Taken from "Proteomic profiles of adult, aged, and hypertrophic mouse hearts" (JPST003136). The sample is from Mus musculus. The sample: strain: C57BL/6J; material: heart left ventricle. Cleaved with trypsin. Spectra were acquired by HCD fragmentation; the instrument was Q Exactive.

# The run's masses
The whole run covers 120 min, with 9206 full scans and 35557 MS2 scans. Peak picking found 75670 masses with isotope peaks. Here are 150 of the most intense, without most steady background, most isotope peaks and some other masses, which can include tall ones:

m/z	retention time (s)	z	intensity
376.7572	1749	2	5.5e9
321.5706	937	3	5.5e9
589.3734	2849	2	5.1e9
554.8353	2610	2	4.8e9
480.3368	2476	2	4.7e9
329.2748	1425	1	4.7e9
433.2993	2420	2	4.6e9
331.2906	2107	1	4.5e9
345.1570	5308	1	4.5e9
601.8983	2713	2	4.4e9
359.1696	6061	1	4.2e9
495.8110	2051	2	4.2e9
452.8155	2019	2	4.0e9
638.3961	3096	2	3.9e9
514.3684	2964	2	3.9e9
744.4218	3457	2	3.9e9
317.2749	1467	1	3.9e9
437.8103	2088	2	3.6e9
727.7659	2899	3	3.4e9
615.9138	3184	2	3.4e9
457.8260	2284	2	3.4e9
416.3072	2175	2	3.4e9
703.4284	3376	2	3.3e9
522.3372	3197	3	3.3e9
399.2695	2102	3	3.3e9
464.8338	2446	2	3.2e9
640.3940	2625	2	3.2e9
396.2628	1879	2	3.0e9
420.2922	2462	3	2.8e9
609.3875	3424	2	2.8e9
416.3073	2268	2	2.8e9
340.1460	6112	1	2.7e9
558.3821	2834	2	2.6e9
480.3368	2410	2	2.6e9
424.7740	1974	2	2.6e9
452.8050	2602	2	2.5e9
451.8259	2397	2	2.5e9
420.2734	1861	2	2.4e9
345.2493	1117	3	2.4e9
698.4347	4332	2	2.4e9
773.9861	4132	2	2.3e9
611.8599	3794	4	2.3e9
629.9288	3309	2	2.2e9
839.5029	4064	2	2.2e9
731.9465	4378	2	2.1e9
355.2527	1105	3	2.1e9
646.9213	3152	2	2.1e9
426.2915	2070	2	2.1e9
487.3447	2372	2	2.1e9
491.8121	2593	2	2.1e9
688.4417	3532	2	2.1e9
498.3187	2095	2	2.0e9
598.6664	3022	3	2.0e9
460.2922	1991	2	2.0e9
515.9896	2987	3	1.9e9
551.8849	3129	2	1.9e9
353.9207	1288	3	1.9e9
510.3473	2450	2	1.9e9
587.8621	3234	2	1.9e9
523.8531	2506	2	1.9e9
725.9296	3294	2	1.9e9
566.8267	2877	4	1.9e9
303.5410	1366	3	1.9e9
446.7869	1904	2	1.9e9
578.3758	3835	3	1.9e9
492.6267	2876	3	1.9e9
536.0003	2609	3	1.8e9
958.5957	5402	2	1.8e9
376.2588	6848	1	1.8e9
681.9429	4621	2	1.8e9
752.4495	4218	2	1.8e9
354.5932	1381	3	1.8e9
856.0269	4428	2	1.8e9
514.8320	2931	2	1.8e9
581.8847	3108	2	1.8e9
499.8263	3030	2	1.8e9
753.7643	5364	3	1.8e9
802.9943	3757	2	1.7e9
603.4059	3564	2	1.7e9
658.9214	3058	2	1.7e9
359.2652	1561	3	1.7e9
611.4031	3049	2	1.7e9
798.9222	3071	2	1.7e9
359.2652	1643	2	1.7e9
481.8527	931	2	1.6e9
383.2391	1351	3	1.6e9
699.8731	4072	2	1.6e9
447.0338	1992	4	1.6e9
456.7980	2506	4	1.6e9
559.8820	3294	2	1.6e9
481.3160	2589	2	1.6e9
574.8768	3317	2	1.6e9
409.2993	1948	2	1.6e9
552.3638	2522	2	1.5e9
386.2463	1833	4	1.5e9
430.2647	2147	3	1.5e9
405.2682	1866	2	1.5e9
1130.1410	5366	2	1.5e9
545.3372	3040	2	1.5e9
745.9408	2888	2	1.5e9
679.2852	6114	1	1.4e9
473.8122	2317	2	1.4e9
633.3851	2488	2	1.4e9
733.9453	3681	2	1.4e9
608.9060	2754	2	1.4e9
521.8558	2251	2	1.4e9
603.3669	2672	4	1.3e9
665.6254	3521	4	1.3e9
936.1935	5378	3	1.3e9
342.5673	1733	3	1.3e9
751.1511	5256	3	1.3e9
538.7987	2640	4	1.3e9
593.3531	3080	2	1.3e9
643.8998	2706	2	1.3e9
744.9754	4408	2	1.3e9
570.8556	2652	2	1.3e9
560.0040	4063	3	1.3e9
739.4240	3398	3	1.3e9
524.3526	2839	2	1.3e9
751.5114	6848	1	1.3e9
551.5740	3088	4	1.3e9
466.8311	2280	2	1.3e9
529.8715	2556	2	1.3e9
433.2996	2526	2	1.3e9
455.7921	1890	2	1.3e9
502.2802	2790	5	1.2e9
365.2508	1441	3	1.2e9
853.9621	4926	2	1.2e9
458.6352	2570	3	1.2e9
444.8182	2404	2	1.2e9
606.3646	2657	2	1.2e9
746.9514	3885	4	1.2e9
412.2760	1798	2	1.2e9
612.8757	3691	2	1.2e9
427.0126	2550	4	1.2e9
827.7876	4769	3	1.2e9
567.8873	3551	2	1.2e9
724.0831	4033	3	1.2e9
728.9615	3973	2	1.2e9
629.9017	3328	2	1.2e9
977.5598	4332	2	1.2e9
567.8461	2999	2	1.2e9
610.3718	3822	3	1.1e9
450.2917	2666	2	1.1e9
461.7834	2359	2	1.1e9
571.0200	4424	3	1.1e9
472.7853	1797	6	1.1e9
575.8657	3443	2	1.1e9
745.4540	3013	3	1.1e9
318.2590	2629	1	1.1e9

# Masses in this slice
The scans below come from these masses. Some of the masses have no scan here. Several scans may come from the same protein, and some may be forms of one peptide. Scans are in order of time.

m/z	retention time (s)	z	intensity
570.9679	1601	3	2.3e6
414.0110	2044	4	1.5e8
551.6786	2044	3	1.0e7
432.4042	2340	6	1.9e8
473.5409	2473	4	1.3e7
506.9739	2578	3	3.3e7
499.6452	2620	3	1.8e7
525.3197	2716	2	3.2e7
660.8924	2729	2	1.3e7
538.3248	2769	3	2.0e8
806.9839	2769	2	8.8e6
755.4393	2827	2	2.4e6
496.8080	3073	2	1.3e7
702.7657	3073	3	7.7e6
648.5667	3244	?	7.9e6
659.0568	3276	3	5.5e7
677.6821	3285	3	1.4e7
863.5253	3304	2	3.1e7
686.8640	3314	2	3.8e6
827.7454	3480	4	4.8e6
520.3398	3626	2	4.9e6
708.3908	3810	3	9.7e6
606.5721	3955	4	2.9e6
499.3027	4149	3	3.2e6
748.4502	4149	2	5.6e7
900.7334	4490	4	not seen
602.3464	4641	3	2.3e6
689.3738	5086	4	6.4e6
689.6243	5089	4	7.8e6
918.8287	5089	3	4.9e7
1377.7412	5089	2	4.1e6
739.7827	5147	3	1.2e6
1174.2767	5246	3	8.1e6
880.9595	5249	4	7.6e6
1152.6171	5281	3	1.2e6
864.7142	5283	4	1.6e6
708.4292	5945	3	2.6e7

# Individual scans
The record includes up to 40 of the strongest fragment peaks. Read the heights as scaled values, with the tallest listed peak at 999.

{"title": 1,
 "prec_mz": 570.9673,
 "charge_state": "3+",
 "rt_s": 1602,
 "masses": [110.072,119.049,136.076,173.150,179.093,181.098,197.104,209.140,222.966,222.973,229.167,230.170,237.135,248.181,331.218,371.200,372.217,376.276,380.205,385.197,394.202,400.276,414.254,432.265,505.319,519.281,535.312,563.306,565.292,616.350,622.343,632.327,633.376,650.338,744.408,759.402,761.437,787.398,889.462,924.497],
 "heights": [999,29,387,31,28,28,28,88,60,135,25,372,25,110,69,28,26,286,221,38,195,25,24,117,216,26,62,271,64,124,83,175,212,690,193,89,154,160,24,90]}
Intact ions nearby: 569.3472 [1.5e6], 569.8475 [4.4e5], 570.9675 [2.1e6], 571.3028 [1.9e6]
Peak identities:
ion	m/z
y1	376.276
y2	505.319
y3	633.376
y4	761.437
y5	924.497
b1	331.218
b2	432.265
b3	563.306
b4	650.338
b5	787.398
b5²⁺	394.202
y3-NH3	616.350
y4-NH3	744.408
y4-H2O²⁺	372.217
b2-H2O	414.254
b4-H2O	632.327
b5-H2O²⁺	385.197
a3	535.312
a4	622.343
a5	759.402
precursor-NH3³⁺	565.292
imm H	110.072
imm Y	136.076
cleaved tag	230.170
Match: (+229.16)-TTMSHYQQEK(+229.16) [99%]
From: Myomesin-1 (Myom1, Q62234)

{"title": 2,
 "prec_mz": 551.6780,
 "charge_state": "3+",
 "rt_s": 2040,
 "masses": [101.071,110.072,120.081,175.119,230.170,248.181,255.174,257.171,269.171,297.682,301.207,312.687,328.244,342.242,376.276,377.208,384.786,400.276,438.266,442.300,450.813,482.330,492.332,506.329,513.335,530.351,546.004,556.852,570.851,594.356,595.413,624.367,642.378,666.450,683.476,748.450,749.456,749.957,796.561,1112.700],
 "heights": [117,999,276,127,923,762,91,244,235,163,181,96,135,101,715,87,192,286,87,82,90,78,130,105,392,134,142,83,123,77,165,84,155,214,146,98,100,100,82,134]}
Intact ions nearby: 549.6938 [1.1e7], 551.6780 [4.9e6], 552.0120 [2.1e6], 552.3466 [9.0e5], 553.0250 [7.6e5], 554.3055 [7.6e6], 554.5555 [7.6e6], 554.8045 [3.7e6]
Peak identities:
ion	m/z
y1	376.276
y2	513.335
y2²⁺	257.171
y3	642.378
b4	683.476
b4²⁺	342.242
b5	796.561
b6²⁺	442.300
b7²⁺	506.329
b8²⁺	570.851
y3-H2O	624.367
y3-H2O²⁺	312.687
y4-NH3²⁺	377.208
b2-NH3	482.330
b3-NH3	595.413
b4-NH3	666.450
precursor-NH3³⁺	546.004
imm Q	101.071
imm H	110.072
cleaved tag	230.170
Match: (+229.16)-RLLALSQEHK(+229.16) [99%]
From: Myomesin-1 (Myom1, Q62234)

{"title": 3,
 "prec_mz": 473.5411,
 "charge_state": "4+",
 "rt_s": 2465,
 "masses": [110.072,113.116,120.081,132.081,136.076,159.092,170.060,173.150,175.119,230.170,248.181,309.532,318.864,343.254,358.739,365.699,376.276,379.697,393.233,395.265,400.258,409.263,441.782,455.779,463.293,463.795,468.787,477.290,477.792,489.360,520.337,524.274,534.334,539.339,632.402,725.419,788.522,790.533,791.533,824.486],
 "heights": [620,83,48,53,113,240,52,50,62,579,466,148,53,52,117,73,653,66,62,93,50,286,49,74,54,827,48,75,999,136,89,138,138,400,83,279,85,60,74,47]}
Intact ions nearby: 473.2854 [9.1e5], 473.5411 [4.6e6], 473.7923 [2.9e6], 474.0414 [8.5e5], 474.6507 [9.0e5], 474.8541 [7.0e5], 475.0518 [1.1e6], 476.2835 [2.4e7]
Peak identities:
ion	m/z
y1	376.276
y2	539.339
y3	725.419
y4	824.486
b2²⁺	358.739
b3²⁺	409.263
b4²⁺	477.792
b4³⁺	318.864
b5²⁺	534.334
b3-H2O²⁺	400.258
b4-H2O²⁺	468.787
imm H	110.072
imm Y	136.076
imm W	159.092
cleaved tag	230.170
Match: (+229.16)-K(+229.16)ETHIVWYK(+229.16) [99%]
From: Myomesin-1 (Myom1, Q62234)

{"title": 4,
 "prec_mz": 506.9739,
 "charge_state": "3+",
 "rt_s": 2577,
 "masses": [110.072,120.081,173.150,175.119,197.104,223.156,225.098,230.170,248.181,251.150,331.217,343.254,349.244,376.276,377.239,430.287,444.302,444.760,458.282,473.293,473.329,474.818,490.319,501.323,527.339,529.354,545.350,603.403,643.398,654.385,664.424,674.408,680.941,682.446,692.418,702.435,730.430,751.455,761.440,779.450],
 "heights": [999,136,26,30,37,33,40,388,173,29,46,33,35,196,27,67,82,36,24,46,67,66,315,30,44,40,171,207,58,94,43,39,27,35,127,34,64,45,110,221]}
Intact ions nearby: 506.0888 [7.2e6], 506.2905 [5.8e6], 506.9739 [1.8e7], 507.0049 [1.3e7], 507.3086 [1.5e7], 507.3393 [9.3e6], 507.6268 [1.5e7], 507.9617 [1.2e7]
Peak identities:
ion	m/z
y1	376.276
y2	490.319
y3	603.403
b1	331.217
b2	444.302
b3	545.350
b4	692.418
b5	779.450
y2-NH3	473.293
b3-H2O	527.339
b4-H2O	674.408
b5-H2O	761.440
a4	664.424
a5	751.455
int SH-CO	197.104
int HL-CO	223.156
int SH	225.098
int HL	251.150
imm H	110.072
imm F	120.081
cleaved tag	230.170
Match: (+229.16)-TLTFSHLNK(+229.16) [99%]
From: Myomesin-1 (Myom1, Q62234)

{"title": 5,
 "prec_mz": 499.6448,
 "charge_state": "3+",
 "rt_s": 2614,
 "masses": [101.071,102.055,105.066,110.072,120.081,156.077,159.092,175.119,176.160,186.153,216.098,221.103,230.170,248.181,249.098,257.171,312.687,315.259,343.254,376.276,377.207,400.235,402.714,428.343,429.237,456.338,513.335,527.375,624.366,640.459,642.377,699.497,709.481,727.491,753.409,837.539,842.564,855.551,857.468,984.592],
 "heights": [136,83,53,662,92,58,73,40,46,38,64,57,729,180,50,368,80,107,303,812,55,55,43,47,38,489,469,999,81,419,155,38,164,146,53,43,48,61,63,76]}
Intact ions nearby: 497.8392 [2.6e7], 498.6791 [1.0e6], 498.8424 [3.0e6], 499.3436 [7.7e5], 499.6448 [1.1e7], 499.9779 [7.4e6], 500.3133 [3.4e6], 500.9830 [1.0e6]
Compared with scan 2, the neutral mass is about 156.10 Da lighter. Recurring here: that scan's y1, y2, y2²⁺ and y3. Moved by the same mass: that scan's b4 to 527.375 (b3 here), b5 to 640.459 (b4 here).
Peak identities:
ion	m/z
y1	376.276
y2	513.335
y2²⁺	257.171
y3	642.377
y5	857.468
y5²⁺	429.237
b1	343.254
b2	456.338
b3	527.375
b4	640.459
b5	727.491
b6	855.551
b7	984.592
y3-H2O	624.366
y3-H2O²⁺	312.687
y4-NH3	753.409
y4-NH3²⁺	377.207
b5-H2O	709.481
b6-H2O	837.539
a1	315.259
a2	428.343
a5	699.497
int SQ	216.098
imm Q	101.071
imm E	102.055
imm H	110.072
cleaved tag	230.170
Match: (+229.16)-LLALSQEHK(+229.16) [99%]
From: Myomesin-1 (Myom1, Q62234)

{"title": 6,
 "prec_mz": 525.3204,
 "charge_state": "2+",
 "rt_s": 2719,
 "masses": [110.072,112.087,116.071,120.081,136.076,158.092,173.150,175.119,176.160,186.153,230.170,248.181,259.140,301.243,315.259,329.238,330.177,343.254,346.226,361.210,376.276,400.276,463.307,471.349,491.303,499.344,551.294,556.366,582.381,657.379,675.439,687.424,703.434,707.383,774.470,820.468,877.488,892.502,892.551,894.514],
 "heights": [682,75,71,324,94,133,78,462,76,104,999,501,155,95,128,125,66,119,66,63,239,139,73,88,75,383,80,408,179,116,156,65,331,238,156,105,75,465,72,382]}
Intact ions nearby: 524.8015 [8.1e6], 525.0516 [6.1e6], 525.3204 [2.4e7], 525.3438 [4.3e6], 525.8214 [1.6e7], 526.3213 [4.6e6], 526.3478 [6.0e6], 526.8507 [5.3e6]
Peak identities:
ion	m/z
y1	175.119
y5	551.294
y7	707.383
b1	343.254
b2	400.276
b3	499.344
b4	556.366
b5	703.434
b6	774.470
y1-NH3	158.092
y2-NH3	259.140
y3-NH3	330.177
a1	315.259
a3	471.349
a5	675.439
imm R-NH3	112.087
imm F	120.081
cleaved tag	230.170
Match: (+229.16)-LGVGFATR [99%]
From: Fatty acid-binding protein, heart (Fabp3, P11404) (or a close relative)

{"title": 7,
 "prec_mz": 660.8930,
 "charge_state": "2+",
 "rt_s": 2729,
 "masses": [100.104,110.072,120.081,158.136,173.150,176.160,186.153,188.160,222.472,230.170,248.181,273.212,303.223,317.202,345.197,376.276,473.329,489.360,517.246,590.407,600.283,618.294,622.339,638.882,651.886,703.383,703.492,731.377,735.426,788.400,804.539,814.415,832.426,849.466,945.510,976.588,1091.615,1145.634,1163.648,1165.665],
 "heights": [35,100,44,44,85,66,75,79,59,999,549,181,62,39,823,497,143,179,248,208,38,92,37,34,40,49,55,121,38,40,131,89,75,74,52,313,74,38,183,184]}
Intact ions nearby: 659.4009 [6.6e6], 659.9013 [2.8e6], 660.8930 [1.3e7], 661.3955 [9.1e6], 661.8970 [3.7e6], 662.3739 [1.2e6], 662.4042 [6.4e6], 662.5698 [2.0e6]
Peak identities:
ion	m/z
y1	376.276
y2	489.360
y3	590.407
y4	703.492
y5	804.539
y7	976.588
b1	345.197
b3	517.246
b4	618.294
b5	731.377
b6	832.426
b7	945.510
b4-H2O	600.283
b6-H2O	814.415
a1	317.202
a5	703.383
precursor-H2O²⁺	651.886
cleaved tag	230.170
Match: (+229.16)-N(+0.98)GDTITIK(+229.16) [99%]
From: Fatty acid-binding protein, heart (Fabp3, P11404)

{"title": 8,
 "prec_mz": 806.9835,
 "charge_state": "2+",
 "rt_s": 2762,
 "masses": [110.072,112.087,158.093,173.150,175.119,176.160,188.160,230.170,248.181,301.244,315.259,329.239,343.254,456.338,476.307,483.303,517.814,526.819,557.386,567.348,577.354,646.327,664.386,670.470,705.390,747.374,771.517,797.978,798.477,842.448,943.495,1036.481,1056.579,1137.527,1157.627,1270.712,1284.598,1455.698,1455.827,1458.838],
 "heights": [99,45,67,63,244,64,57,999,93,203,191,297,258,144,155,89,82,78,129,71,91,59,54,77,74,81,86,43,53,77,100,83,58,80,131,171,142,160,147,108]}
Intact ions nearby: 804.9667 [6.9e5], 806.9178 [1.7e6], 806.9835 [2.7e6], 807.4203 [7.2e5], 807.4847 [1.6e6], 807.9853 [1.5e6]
Peak identities:
ion	m/z
y1	175.119
y7	705.390
y8	842.448
y9	943.495
y10	1056.579
y11	1157.627
y12	1270.712
b1	343.254
b2	456.338
b3	557.386
b4	670.470
b5	771.517
b7²⁺	483.303
b8²⁺	526.819
y1-NH3	158.093
b8-H2O²⁺	517.814
b9-H2O²⁺	567.348
a1	315.259
precursor-H2O²⁺	797.978
precursor-NH3²⁺	798.477
imm H	110.072
imm R-NH3	112.087
cleaved tag	230.170
Match: (+229.16)-ILTLTHGSVVSTR [99%]
From: Fatty acid-binding protein, heart (Fabp3, P11404)

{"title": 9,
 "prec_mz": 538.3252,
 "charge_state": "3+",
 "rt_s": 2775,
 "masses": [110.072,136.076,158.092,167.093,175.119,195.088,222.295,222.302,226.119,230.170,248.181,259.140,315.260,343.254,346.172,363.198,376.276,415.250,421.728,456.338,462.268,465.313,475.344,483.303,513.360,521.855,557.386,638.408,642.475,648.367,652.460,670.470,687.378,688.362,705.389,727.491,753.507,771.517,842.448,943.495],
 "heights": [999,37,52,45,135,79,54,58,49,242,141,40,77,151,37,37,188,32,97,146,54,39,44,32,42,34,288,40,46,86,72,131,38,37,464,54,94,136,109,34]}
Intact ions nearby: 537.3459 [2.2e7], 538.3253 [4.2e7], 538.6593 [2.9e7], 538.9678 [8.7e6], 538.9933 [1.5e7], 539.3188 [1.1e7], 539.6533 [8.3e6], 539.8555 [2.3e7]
Same neutral mass as scan 8, at another charge and at about the same time. Shared peaks include that scan's b3, b4, b5, b7²⁺, y1, y7, y8 and y9.
Peak identities:
ion	m/z
y1	175.119
y3	363.198
y4	462.268
y6	648.367
y7	705.389
y8	842.448
y8²⁺	421.728
y9	943.495
b1	343.254
b2	456.338
b3	557.386
b4	670.470
b5	771.517
b7²⁺	483.303
y1-NH3	158.092
y2-NH3	259.140
y3-NH3	346.172
y7-H2O	687.378
y7-NH3	688.362
b4-H2O	652.460
b5-H2O	753.507
a1	315.260
a4	642.475
int HG-CO	167.093
int HG	195.088
imm H	110.072
cleaved tag	230.170
Match: (+229.16)-ILTLTHGSVVSTR [99%]
From: Fatty acid-binding protein, heart (Fabp3, P11404)

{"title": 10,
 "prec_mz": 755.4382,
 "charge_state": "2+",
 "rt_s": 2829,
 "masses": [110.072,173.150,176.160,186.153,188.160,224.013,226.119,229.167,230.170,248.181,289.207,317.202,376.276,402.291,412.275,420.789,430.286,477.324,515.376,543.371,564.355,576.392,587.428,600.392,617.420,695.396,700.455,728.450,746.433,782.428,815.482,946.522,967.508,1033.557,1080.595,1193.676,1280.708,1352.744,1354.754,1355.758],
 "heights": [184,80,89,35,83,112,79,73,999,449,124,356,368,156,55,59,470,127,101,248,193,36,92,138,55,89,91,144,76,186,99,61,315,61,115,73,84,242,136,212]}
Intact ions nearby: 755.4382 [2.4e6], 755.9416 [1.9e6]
Peak identities:
ion	m/z
y1	376.276
y2	477.324
y3	564.355
y4	695.396
y5	782.428
y7	967.508
y8	1080.595
y9	1193.676
b1	317.202
b2	430.286
b3	543.371
b4	600.392
b5	728.450
b6	815.482
b7	946.522
b8	1033.557
b2-H2O	412.275
a1	289.207
a2	402.291
a3	515.376
a5	700.455
precursor-H2O²⁺	746.433
cleaved tag	230.170
Match: (+229.16)-SLLGQSMSTK(+229.16) [99%]
From: Trafficking protein particle complex subunit 9 (Trappc9, Q3U0M1)

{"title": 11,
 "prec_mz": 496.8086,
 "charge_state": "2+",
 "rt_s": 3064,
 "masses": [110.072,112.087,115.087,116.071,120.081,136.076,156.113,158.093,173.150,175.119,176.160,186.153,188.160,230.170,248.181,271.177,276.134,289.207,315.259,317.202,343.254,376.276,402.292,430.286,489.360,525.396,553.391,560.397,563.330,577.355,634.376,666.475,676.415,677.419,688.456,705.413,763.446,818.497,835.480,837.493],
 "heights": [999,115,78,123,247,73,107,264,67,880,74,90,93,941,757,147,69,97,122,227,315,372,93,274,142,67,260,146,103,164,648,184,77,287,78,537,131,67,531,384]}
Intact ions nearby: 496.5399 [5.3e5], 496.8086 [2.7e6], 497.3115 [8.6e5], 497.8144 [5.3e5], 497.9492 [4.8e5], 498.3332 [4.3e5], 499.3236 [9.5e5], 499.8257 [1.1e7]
Peak identities:
ion	m/z
y1	175.119
y5	563.330
y6	676.415
b1	317.202
b2	430.286
b3	577.355
b4	634.376
b5	705.413
b6	818.497
y1-NH3	158.093
y2-NH3	271.177
a1	289.207
a2	402.292
a5	677.419
int FGA	276.134
imm R-NH3	112.087
imm F	120.081
cleaved tag	230.170
Match: (+229.16)-SLFGALR [98%]
From: NADH-ubiquinone oxidoreductase chain 1 (Mtnd1, P03888) (or a close relative)

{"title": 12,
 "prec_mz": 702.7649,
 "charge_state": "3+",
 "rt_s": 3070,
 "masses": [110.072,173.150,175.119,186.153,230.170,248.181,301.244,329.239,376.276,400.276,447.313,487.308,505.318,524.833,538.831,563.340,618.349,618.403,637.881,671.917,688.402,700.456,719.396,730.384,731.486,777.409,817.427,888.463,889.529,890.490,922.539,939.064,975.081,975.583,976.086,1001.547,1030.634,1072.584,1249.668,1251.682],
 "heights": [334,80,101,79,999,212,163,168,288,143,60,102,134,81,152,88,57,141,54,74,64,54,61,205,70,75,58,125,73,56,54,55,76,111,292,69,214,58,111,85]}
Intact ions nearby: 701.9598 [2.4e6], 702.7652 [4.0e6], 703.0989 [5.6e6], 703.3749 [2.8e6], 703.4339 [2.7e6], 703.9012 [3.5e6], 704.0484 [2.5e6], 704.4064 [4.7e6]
Peak identities:
ion	m/z
y1	376.276
y2	505.318
y3	618.403
y4	731.486
y7	1030.634
y12²⁺	889.529
b1	329.239
b2	400.276
b3	487.308
b4	618.349
b5	719.396
b6²⁺	538.831
b8²⁺	637.881
b9²⁺	688.402
a1	301.244
cleaved tag	230.170
Match: (+229.16)-VASMTK(+229.16)PTTIIEK(+229.16) [99%]
From: Fatty acid-binding protein, heart (Fabp3, P11404)

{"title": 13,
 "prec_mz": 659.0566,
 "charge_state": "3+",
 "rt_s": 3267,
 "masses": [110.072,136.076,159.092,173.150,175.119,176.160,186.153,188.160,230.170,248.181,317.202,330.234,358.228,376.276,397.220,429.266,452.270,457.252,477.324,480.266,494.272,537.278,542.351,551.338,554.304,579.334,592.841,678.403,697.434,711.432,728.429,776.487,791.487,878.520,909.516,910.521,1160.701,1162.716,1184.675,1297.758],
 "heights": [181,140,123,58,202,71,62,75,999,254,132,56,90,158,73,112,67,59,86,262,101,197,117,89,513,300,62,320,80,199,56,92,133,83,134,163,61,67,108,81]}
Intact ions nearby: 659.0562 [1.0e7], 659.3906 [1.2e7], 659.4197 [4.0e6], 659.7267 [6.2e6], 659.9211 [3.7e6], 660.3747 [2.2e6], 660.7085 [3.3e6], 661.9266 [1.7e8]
Peak identities:
ion	m/z
y1	175.119
y4	457.252
y5	554.304
y8	1184.675
y8²⁺	592.841
y9	1297.758
b1	317.202
b2	480.266
b3	579.334
b4	678.403
b5	791.487
b6	878.520
b8²⁺	711.432
y5-NH3	537.278
a2	452.270
a3	551.338
int SWK(+229.16)P	728.429
imm Y	136.076
imm W	159.092
cleaved tag	230.170
Match: (+229.16)-SYVVLSWK(+229.16)PPGQR [99%]
From: Myomesin-1 (Myom1, Q62234)

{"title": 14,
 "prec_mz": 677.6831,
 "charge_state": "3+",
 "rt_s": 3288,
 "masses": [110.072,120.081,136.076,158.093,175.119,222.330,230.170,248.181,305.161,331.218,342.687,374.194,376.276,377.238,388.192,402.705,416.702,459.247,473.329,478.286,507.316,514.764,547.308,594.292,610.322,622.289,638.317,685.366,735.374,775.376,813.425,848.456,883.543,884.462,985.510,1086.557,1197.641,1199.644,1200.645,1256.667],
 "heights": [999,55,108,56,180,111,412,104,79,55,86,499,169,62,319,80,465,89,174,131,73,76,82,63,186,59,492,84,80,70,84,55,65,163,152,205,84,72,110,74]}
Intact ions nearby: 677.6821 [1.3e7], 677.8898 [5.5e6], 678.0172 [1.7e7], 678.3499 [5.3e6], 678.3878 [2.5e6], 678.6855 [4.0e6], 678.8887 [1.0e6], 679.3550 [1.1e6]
Peak identities:
ion	m/z
y1	175.119
y5	685.366
y6	813.425
y7	884.462
y8	985.510
y9	1086.557
y10	1199.644
y11	1256.667
b1	377.238
b2	478.286
b3	638.317
b4	775.376
b4²⁺	388.192
b5²⁺	416.702
y1-NH3	158.093
y2-NH3	305.161
b7-H2O²⁺	514.764
a3	610.322
imm H	110.072
imm F	120.081
imm Y	136.076
cleaved tag	230.170
Match: (+229.16)-FTC(+57.02)HGLTTAQSYIFR [99%]
From: Myomesin-1 (Myom1, Q62234)

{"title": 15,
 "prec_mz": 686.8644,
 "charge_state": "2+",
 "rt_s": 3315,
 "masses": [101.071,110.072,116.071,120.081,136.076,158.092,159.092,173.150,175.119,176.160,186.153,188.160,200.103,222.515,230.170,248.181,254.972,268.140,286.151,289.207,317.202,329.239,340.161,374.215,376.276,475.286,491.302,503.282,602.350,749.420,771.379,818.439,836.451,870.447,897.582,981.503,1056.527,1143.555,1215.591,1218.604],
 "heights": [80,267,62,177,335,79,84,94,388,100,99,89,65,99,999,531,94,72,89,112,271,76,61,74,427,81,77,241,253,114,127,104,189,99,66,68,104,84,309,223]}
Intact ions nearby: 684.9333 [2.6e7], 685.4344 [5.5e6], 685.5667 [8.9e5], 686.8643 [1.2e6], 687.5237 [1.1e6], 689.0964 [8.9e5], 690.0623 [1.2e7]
Peak identities:
ion	m/z
y1	175.119
y3	374.215
y6	771.379
y7	870.447
y8	1056.527
b1	317.202
b2	503.282
b3	602.350
b4	749.420
b5	836.451
y1-NH3	158.092
y2-NH3	286.151
b5-H2O	818.439
b6-H2O	981.503
a1	289.207
a2	475.286
int AQ	200.103
imm Q	101.071
imm F	120.081
imm Y	136.076
imm W	159.092
cleaved tag	230.170
Match: (+229.16)-SWVFSYAQR [99%]
From: SPRY domain-containing protein 4 (Spryd4, Q91WK1)

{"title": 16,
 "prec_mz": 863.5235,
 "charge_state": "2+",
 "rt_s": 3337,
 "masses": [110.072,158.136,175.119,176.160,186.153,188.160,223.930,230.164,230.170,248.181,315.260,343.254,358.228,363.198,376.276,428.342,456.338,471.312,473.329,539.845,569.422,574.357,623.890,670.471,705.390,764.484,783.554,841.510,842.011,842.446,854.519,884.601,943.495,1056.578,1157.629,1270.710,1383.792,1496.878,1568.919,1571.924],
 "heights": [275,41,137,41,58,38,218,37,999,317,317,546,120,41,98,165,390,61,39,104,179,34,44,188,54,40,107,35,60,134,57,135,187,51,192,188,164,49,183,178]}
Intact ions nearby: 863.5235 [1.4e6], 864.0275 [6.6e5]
Against scan 9, the neutral mass is about 113.08 Da heavier. Shared peaks include that scan's b1, b2, y1, y3, y7, y8 and y9. Shifted by that mass, divided by the ion's charge: that scan's b3 to 670.471 (b4 here), b4 to 783.554 (b5 here), b5 to 884.601 (b6 here), b7²⁺ to 539.845 (b8²⁺ here).
Peak identities:
ion	m/z
y1	175.119
y3	363.198
y7	705.390
y8	842.446
y9	943.495
y10	1056.578
y11	1157.629
y12	1270.710
y13	1383.792
b1	343.254
b2	456.338
b3	569.422
b4	670.471
b5	783.554
b6	884.601
b8²⁺	539.845
b9-H2O²⁺	574.357
b10-H2O²⁺	623.890
a1	315.260
a2	428.342
precursor-H2O²⁺	854.519
imm H	110.072
cleaved tag	230.170
Match: (+229.16)-LILTLTHGSVVSTR [99%]
From: Fatty acid-binding protein, heart (Fabp3, P11404)

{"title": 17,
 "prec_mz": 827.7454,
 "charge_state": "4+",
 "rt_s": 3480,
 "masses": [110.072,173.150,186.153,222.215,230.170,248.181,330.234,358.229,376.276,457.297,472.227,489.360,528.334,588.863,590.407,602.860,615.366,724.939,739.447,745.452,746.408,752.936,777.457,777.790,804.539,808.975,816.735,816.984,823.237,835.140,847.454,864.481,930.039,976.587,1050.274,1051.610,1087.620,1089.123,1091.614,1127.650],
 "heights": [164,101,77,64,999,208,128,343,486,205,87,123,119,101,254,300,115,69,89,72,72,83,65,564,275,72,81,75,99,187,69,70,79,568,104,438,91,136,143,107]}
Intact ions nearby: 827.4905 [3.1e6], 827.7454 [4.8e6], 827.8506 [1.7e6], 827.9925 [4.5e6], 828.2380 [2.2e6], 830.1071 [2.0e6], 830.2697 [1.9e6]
Peak identities:
ion	m/z
y1	376.276
y2	489.360
y3	590.407
y5	804.539
y7	976.587
y8	1091.614
y9²⁺	724.939
b1	358.229
b2	457.297
b3	528.334
b4	615.366
b5	746.408
b6	847.454
b7²⁺	602.860
b11²⁺	808.975
b13²⁺	930.039
b14³⁺	739.447
b15³⁺	777.790
b17³⁺	835.140
a1	330.234
precursor-NH3⁴⁺	823.237
cleaved tag	230.170
Match: (+229.16)-QVASMTK(+229.16)PTTIIEK(+229.16)N(+0.98)GDTITIK(+229.16) via the M+1 peak [85%]
From: Fatty acid-binding protein, heart (Fabp3, P11404)

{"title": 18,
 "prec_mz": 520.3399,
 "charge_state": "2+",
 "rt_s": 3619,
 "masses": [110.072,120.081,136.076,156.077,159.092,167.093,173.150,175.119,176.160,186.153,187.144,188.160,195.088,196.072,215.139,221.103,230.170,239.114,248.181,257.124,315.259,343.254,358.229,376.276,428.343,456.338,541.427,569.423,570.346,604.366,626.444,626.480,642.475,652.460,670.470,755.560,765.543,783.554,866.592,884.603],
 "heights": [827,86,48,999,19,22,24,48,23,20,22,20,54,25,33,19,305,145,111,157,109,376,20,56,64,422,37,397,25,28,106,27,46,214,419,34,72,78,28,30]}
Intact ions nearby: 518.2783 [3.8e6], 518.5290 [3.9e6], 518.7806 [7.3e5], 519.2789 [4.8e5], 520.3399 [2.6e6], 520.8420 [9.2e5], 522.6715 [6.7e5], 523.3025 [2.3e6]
Relative to scan 16, the neutral mass is about 686.37 Da lighter. Shared peaks include scan 16's b1, b2, b3, b4, b5 and b6. Shifted by that mass: that scan's y8 to 156.077 (y1 here), y9 to 257.124 (y2 here).
Peak identities:
ion	m/z
y1	156.077
y2	257.124
b1	343.254
b2	456.338
b3	569.423
b4	670.470
b5	783.554
b6	884.603
y2-H2O	239.114
b4-H2O	652.460
b5-H2O	765.543
b6-H2O	866.592
a1	315.259
a2	428.343
a3	541.427
a4	642.475
a5	755.560
int LT-CO	187.144
int LT	215.139
imm H	110.072
cleaved tag	230.170
Match: (+229.16)-LILTLTH [99%]
From: Fatty acid-binding protein, heart (Fabp3, P11404)

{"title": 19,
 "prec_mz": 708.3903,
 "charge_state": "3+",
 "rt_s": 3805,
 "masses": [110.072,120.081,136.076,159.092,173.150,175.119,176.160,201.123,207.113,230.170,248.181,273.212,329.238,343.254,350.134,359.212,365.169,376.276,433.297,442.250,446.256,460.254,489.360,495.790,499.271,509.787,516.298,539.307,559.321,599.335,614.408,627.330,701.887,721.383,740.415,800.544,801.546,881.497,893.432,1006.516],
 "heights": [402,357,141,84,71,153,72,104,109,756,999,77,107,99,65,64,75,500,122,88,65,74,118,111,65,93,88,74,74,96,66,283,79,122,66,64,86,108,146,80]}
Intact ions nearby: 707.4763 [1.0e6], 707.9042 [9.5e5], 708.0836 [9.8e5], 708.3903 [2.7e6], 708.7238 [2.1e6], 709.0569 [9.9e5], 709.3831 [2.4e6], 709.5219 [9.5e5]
Peak identities:
ion	m/z
y1	175.119
y7	721.383
y9	893.432
y10	1006.516
b5²⁺	460.254
b6²⁺	509.787
b7²⁺	559.321
b10²⁺	701.887
imm F	120.081
imm W	159.092
cleaved tag	230.170
Match: (+229.16)-FREWAVVLGDTTVTSGR [90%]
From: SPRY domain-containing protein 4 (Spryd4, Q91WK1)

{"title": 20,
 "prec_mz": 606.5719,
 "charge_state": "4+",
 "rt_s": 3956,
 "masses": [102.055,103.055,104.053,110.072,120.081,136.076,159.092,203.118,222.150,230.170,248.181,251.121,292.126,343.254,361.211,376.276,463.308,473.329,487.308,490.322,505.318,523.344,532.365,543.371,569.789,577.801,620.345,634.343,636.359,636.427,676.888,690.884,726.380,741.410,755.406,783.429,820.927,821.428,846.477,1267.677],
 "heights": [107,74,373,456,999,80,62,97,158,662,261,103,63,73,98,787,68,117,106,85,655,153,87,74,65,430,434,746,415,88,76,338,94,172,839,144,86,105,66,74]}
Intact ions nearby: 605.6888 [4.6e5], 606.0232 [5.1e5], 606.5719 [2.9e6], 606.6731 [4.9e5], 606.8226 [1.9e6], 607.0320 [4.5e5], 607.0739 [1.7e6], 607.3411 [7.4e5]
Peak identities:
ion	m/z
y1	376.276
y2	505.318
y3	636.359
y4	783.429
b1	361.211
b4	726.380
b8²⁺	577.801
b9	1267.677
b9²⁺	634.343
b10²⁺	690.884
b11²⁺	755.406
b12²⁺	820.927
y2-H2O	487.308
imm E	102.055
imm M	104.053
imm H	110.072
imm F	120.081
cleaved tag	230.170
b12²⁺ M+1	821.428
Match: (+229.16)-MHIDRNTGIIEMFMEK(+229.16) [99%]
From: Myomesin-1 (Myom1, Q62234)

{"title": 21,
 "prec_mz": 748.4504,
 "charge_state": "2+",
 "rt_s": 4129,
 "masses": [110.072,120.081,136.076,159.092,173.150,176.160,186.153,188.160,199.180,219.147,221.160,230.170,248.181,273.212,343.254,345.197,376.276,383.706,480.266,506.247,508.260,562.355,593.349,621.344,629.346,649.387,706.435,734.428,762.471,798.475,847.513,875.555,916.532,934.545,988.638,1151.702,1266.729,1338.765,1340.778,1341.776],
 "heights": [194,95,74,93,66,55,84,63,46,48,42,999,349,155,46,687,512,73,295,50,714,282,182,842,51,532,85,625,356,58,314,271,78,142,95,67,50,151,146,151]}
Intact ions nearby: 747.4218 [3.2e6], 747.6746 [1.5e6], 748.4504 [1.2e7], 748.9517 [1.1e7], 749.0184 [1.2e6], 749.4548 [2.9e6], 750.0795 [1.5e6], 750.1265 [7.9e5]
Peak identities:
ion	m/z
y1	376.276
y2	562.355
y3	649.387
y4	762.471
y5	875.555
y6	988.638
y7	1151.702
b1	345.197
b2	508.260
b3	621.344
b4	734.428
b5	847.513
b6	934.545
b6-H2O	916.532
a2	480.266
a3	593.349
a4	706.435
imm Y	136.076
imm W	159.092
cleaved tag	230.170
Match: (+229.16)-DYIIISWK(+229.16) [99%]
From: Myomesin-1 (Myom1, Q62234)

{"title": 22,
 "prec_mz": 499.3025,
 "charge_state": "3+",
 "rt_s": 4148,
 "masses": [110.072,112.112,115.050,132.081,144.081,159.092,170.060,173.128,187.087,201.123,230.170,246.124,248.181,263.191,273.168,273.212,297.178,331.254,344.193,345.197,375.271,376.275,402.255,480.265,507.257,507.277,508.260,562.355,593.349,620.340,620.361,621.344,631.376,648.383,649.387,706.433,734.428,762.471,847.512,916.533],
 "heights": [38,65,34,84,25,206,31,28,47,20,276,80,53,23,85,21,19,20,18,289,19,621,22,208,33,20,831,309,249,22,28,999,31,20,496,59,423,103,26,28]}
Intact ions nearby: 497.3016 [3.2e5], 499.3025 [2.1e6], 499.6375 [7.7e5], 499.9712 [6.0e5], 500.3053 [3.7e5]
The same neutral mass as scan 21, in a different charge state and at about the same time. Recurring here: scan 21's b2, b3, b4, b5, y1, y2, y3 and y4.
Peak identities:
ion	m/z
y1	376.275
y2	562.355
y3	649.387
y4	762.471
b1	345.197
b2	508.260
b3	621.344
b4	734.428
b5	847.512
y2-NH3²⁺	273.168
y3-H2O	631.376
b6-H2O	916.533
a2	480.265
a3	593.349
a4	706.433
int IS-CO	173.128
int IS	201.123
imm W	159.092
cleaved tag	230.170
Match: (+229.16)-DYIIISWK(+229.16) [99%]
From: Myomesin-1 (Myom1, Q62234)

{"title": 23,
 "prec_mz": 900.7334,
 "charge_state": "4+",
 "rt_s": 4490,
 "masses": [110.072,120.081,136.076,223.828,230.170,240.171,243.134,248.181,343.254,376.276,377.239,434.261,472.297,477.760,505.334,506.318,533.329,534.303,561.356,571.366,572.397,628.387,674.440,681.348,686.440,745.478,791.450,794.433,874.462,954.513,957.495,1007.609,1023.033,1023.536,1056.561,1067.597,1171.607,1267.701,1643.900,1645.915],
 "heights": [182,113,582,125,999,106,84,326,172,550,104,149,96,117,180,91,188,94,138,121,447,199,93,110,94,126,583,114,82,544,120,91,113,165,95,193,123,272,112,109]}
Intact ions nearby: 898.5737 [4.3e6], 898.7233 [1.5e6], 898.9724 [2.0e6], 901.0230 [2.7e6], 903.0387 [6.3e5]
Peak identities:
ion	m/z
y1	376.276
y3	572.397
y4	686.440
y8	1171.607
y14²⁺	1023.033
b2	472.297
b3	571.366
b4	628.387
b5	791.450
b6	954.513
b7	1067.597
int IE	243.134
imm Y	136.076
cleaved tag	230.170
y14²⁺ M+1	1023.536
Match: (+229.16)-ELVGYYIEASVVGSGK(+229.16)WEPC(+57.02)NNNPVK(+229.16) via the M+3 peak [90%]
From: Myomesin-1 (Myom1, Q62234)

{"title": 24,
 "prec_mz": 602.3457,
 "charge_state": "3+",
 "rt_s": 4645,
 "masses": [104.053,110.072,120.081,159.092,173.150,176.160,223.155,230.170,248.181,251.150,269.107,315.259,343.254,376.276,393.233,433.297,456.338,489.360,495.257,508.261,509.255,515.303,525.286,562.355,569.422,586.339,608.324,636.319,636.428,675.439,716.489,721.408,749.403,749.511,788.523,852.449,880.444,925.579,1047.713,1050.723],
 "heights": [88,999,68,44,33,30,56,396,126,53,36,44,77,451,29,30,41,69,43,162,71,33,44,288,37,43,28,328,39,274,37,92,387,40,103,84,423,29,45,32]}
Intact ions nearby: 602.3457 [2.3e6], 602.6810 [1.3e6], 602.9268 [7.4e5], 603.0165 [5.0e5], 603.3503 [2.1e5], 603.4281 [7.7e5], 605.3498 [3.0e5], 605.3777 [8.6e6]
Peak identities:
ion	m/z
y1	376.276
y2	562.355
y3	675.439
y4	788.523
y5	925.579
b1	393.233
b2	508.261
b3	636.319
b4	749.403
b5	880.444
b6²⁺	509.255
a3	608.324
a4	721.408
a5	852.449
int HL-CO	223.155
int HL	251.150
int MH	269.107
imm M	104.053
imm H	110.072
imm W	159.092
cleaved tag	230.170
Match: (+229.16)-YDQLMHLLWK(+229.16) [99%]
From: NADH-ubiquinone oxidoreductase chain 1 (Mtnd1, P03888)

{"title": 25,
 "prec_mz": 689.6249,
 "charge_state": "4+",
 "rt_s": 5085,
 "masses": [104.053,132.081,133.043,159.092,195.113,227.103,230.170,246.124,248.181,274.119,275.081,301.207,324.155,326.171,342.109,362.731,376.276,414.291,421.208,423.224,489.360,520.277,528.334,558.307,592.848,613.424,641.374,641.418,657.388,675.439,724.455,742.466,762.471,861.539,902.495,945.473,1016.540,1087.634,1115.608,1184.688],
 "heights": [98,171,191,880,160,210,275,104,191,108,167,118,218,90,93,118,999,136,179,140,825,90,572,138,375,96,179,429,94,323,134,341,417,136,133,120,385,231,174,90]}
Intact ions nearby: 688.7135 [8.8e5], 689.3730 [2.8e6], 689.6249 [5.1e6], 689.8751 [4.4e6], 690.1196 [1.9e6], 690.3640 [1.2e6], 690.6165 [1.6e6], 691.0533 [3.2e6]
Peak identities:
ion	m/z
y1	376.276
y2	489.360
y3	675.439
y4	762.471
y5	861.539
y7	1087.634
y8	1184.688
y8²⁺	592.848
y9²⁺	641.374
b1	301.207
b2	414.291
b3	528.334
b4	641.418
b5	742.466
b6	902.495
b7	1016.540
b8	1115.608
b5-H2O	724.455
a4	613.424
int PP	195.113
int PE	227.103
int SW-CO	246.124
int SW	274.119
int C(+57.02)N	275.081
int PPE	324.155
int PEV	326.171
int PPPE	421.208
int PPEV	423.224
int PPPEV	520.277
imm C(cam)	133.043
imm W	159.092
cleaved tag	230.170
Match: (+229.16)-ALNLTC(+57.02)NVWGDPPPEVSWLK(+229.16) via the M+1 peak [99%]
From: Myomesin-1 (Myom1, Q62234)

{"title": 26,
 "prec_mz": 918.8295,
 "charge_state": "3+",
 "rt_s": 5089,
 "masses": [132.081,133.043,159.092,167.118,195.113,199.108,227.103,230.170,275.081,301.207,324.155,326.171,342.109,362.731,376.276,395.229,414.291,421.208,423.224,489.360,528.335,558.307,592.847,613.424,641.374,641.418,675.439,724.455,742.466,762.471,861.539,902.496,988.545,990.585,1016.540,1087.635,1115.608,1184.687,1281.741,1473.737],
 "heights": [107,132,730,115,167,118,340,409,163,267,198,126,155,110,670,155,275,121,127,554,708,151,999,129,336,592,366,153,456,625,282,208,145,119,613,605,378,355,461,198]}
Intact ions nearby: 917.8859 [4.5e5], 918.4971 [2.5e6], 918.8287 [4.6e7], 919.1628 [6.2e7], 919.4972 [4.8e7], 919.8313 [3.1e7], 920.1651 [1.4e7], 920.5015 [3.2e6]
Peak identities:
ion	m/z
y1	376.276
y2	489.360
y3	675.439
y4	762.471
y5	861.539
y6	990.585
y7	1087.635
y8	1184.687
y8²⁺	592.847
y9	1281.741
y9²⁺	641.374
b1	301.207
b2	414.291
b3	528.335
b4	641.418
b5	742.466
b6	902.496
b7	1016.540
b8	1115.608
b11	1473.737
b5-H2O	724.455
a4	613.424
a7	988.545
int PP-CO	167.118
int PP	195.113
int PE-CO	199.108
int PE	227.103
int C(+57.02)N	275.081
int PPE	324.155
int PEV	326.171
int PPPE	421.208
int PPEV	423.224
imm C(cam)	133.043
imm W	159.092
cleaved tag	230.170
Match: (+229.16)-ALNLTC(+57.02)NVWGDPPPEVSWLK(+229.16) [99%]
From: Myomesin-1 (Myom1, Q62234)

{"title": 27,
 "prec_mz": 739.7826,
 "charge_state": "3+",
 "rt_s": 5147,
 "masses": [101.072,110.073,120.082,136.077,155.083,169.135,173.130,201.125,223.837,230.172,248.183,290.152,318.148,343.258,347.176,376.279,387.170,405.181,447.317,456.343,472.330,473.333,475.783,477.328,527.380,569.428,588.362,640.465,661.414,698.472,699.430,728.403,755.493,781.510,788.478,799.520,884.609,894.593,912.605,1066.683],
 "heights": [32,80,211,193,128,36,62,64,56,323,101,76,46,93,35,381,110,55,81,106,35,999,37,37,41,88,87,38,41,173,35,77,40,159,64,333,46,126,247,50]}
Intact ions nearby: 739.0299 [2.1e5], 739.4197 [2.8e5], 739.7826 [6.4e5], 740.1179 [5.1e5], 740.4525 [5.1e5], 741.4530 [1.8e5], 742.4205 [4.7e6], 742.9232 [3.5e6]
Peak identities:
ion	m/z
y1	376.279
y2	473.333
y3	588.362
y5	788.478
b1	343.258
b2	456.343
b3	569.428
b4	698.472
b5	799.520
b6	912.605
b8	1066.683
b5-H2O	781.510
b6-H2O	894.593
a6	884.609
int PG	155.083
int SL-CO	173.130
int SL	201.125
int PGY	318.148
int PGYS	405.181
imm Y	136.077
cleaved tag	230.172
Match: (+229.16)-LLLETLPGYSLSLDPK(+229.16) [90%]
From: Trafficking protein particle complex subunit 9 (Trappc9, Q3U0M1)

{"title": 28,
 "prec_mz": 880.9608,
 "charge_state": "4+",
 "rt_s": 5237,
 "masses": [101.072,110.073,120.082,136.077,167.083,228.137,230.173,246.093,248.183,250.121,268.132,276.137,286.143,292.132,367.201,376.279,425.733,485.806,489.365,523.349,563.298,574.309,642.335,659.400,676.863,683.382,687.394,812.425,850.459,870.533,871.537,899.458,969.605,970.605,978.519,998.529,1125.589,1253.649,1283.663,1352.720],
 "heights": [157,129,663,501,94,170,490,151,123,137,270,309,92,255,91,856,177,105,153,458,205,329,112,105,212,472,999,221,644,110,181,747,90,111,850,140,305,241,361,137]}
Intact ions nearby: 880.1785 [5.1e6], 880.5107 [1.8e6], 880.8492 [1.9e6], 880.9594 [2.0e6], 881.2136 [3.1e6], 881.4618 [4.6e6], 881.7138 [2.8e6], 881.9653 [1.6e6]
Peak identities:
ion	m/z
y1	376.279
y2	523.349
y3	683.382
y4	812.425
y5	899.458
y6	998.529
y9	1283.663
y9²⁺	642.335
b3	574.309
b4	687.394
b5	850.459
b6	978.519
b7	1125.589
b8	1253.649
b9	1352.720
a4	659.400
int QV	228.137
int MN	246.093
int PST-H2O	268.132
int QF	276.137
int PST	286.143
int YQ	292.132
imm Q	101.072
imm F	120.082
imm Y	136.077
cleaved tag	230.173
Match: (+229.16)-ENTLYQFQVSAMNIAGLGAPSTVSEC(+57.02)FK(+229.16) [90%]
From: Myomesin-1 (Myom1, Q62234)

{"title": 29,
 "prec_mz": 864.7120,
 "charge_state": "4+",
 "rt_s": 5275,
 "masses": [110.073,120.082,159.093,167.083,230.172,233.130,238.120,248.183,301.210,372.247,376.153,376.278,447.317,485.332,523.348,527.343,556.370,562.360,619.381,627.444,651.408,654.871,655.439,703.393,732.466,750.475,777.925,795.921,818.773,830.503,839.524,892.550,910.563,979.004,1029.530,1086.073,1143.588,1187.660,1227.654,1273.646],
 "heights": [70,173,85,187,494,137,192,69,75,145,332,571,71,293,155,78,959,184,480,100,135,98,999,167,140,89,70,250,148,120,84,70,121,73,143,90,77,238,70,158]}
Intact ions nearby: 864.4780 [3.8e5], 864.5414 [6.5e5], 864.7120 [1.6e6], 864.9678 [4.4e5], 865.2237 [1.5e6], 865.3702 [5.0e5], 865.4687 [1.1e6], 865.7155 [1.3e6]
Peak identities:
ion	m/z
y1	376.278
y2	562.360
y3	619.381
y4	732.466
y11²⁺	777.925
y14²⁺	979.004
y15²⁺	1029.530
y16²⁺	1086.073
y17²⁺	1143.588
y19²⁺	1273.646
b1	301.210
b2	372.247
b3	485.332
b4	556.370
b5	655.439
b7	839.524
b8	910.563
b8-H2O	892.550
a5	627.444
int PYD	376.153
imm F	120.082
imm W	159.093
cleaved tag	230.172
Match: (+229.16)-AAIAVPSAPYDITC(+57.02)LESFRDSMVLGWK(+229.16) [99%]
From: a variant or close relative of Myomesin-1 (Myom1, Q62234)

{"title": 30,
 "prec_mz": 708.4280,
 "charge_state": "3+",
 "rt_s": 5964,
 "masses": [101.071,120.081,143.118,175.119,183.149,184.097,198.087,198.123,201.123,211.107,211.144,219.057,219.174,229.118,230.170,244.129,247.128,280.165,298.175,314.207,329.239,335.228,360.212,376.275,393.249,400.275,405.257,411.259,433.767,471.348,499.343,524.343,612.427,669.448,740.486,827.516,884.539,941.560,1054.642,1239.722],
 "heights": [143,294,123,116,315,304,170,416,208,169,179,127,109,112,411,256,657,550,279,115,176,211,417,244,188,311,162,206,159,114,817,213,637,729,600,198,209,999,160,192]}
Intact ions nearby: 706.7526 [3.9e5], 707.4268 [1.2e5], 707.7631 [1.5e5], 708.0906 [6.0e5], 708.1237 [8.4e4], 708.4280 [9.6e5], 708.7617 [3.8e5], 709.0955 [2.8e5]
Peak identities:
ion	m/z
y1	376.275
y6	1239.722
b4	669.448
cleaved tag	230.170
Match: (+229.16)-LVNLNVK(+229.16)YNNDK(+229.16) via the M+2 peak [40%]
From: Polypyrimidine tract-binding protein 2 (Ptbp2, Q91Z31), if the peptide is right

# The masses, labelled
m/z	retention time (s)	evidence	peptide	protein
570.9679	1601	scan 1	(+229.16)-TTMSHYQQEK(+229.16)	Myom1
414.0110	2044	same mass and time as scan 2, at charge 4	(+229.16)-RLLALSQEHK(+229.16)	Myom1
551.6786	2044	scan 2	(+229.16)-RLLALSQEHK(+229.16)	Myom1
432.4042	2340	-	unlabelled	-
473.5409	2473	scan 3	(+229.16)-K(+229.16)ETHIVWYK(+229.16)	Myom1
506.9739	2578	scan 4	(+229.16)-TLTFSHLNK(+229.16)	Myom1
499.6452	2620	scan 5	(+229.16)-LLALSQEHK(+229.16)	Myom1
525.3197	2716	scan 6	(+229.16)-LGVGFATR	Fabp3 (or a close relative)
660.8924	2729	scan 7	(+229.16)-N(+0.98)GDTITIK(+229.16)	Fabp3
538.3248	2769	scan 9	(+229.16)-ILTLTHGSVVSTR	Fabp3
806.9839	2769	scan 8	(+229.16)-ILTLTHGSVVSTR	Fabp3
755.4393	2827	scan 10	(+229.16)-SLLGQSMSTK(+229.16)	Trappc9
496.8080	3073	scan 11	(+229.16)-SLFGALR	Mtnd1 (or a close relative)
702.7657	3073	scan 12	(+229.16)-VASMTK(+229.16)PTTIIEK(+229.16)	Fabp3
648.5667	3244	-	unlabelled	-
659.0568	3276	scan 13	(+229.16)-SYVVLSWK(+229.16)PPGQR	Myom1
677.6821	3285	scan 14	(+229.16)-FTC(+57.02)HGLTTAQSYIFR	Myom1
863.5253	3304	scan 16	(+229.16)-LILTLTHGSVVSTR	Fabp3
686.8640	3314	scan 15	(+229.16)-SWVFSYAQR	Spryd4
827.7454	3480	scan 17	(+229.16)-QVASMTK(+229.16)PTTIIEK(+229.16)N(+0.98)GDTITIK(+229.16) via the M+1 peak	Fabp3
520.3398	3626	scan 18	(+229.16)-LILTLTH	Fabp3
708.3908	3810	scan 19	(+229.16)-FREWAVVLGDTTVTSGR	Spryd4
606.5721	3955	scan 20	(+229.16)-MHIDRNTGIIEMFMEK(+229.16)	Myom1
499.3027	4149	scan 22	(+229.16)-DYIIISWK(+229.16)	Myom1
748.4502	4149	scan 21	(+229.16)-DYIIISWK(+229.16)	Myom1
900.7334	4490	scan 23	(+229.16)-ELVGYYIEASVVGSGK(+229.16)WEPC(+57.02)NNNPVK(+229.16) via the M+3 peak	Myom1
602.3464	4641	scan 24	(+229.16)-YDQLMHLLWK(+229.16)	Mtnd1
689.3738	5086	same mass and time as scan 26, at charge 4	(+229.16)-ALNLTC(+57.02)NVWGDPPPEVSWLK(+229.16)	Myom1
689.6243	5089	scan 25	(+229.16)-ALNLTC(+57.02)NVWGDPPPEVSWLK(+229.16) via the M+1 peak	Myom1
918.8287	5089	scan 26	(+229.16)-ALNLTC(+57.02)NVWGDPPPEVSWLK(+229.16)	Myom1
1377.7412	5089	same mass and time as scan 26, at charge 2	(+229.16)-ALNLTC(+57.02)NVWGDPPPEVSWLK(+229.16)	Myom1
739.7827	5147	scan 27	(+229.16)-LLLETLPGYSLSLDPK(+229.16)	Trappc9
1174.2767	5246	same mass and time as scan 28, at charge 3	(+229.16)-ENTLYQFQVSAMNIAGLGAPSTVSEC(+57.02)FK(+229.16)	Myom1
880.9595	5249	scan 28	(+229.16)-ENTLYQFQVSAMNIAGLGAPSTVSEC(+57.02)FK(+229.16)	Myom1
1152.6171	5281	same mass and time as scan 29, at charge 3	(+229.16)-AAIAVPSAPYDITC(+57.02)LESFRDSMVLGWK(+229.16)	a variant or close relative of Myom1
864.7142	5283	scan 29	(+229.16)-AAIAVPSAPYDITC(+57.02)LESFRDSMVLGWK(+229.16)	a variant or close relative of Myom1
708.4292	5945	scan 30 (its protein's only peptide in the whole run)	(+229.16)-LVNLNVK(+229.16)YNNDK(+229.16) via the M+2 peak (only a guess)	Ptbp2, if the peptide is right (rests on one peptide)

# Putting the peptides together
- Scans 1, 2, 3, 4, 5, 13, 14, 20, 21, 22, 23, 25, 26, 28 and 29: 13 peptides of Myomesin-1 (Myom1, Q62234) or of its close relatives.
- Scans 6, 7, 8, 9, 12, 16, 17 and 18: 7 peptides of Fatty acid-binding protein, heart (Fabp3, P11404). These scans cover residues 24-53 and 114-127 of its 133 residues. 1 of the peptides could also come from a close relative.
- Scans 10 and 27: 2 peptides of Trafficking protein particle complex subunit 9 (Trappc9, Q3U0M1). These scans cover residues 431-446 and 559-568 of its 1148 residues.
- Scans 11 and 24: 2 peptides of NADH-ubiquinone oxidoreductase chain 1 (Mtnd1, P03888). These scans cover residues 128-134 and 282-291 of its 318 residues. 1 of the peptides could also come from a close relative.
- Scans 15 and 19: 2 peptides of SPRY domain-containing protein 4 (Spryd4, Q91WK1). These scans cover residues 71-87 and 121-129 of its 207 residues.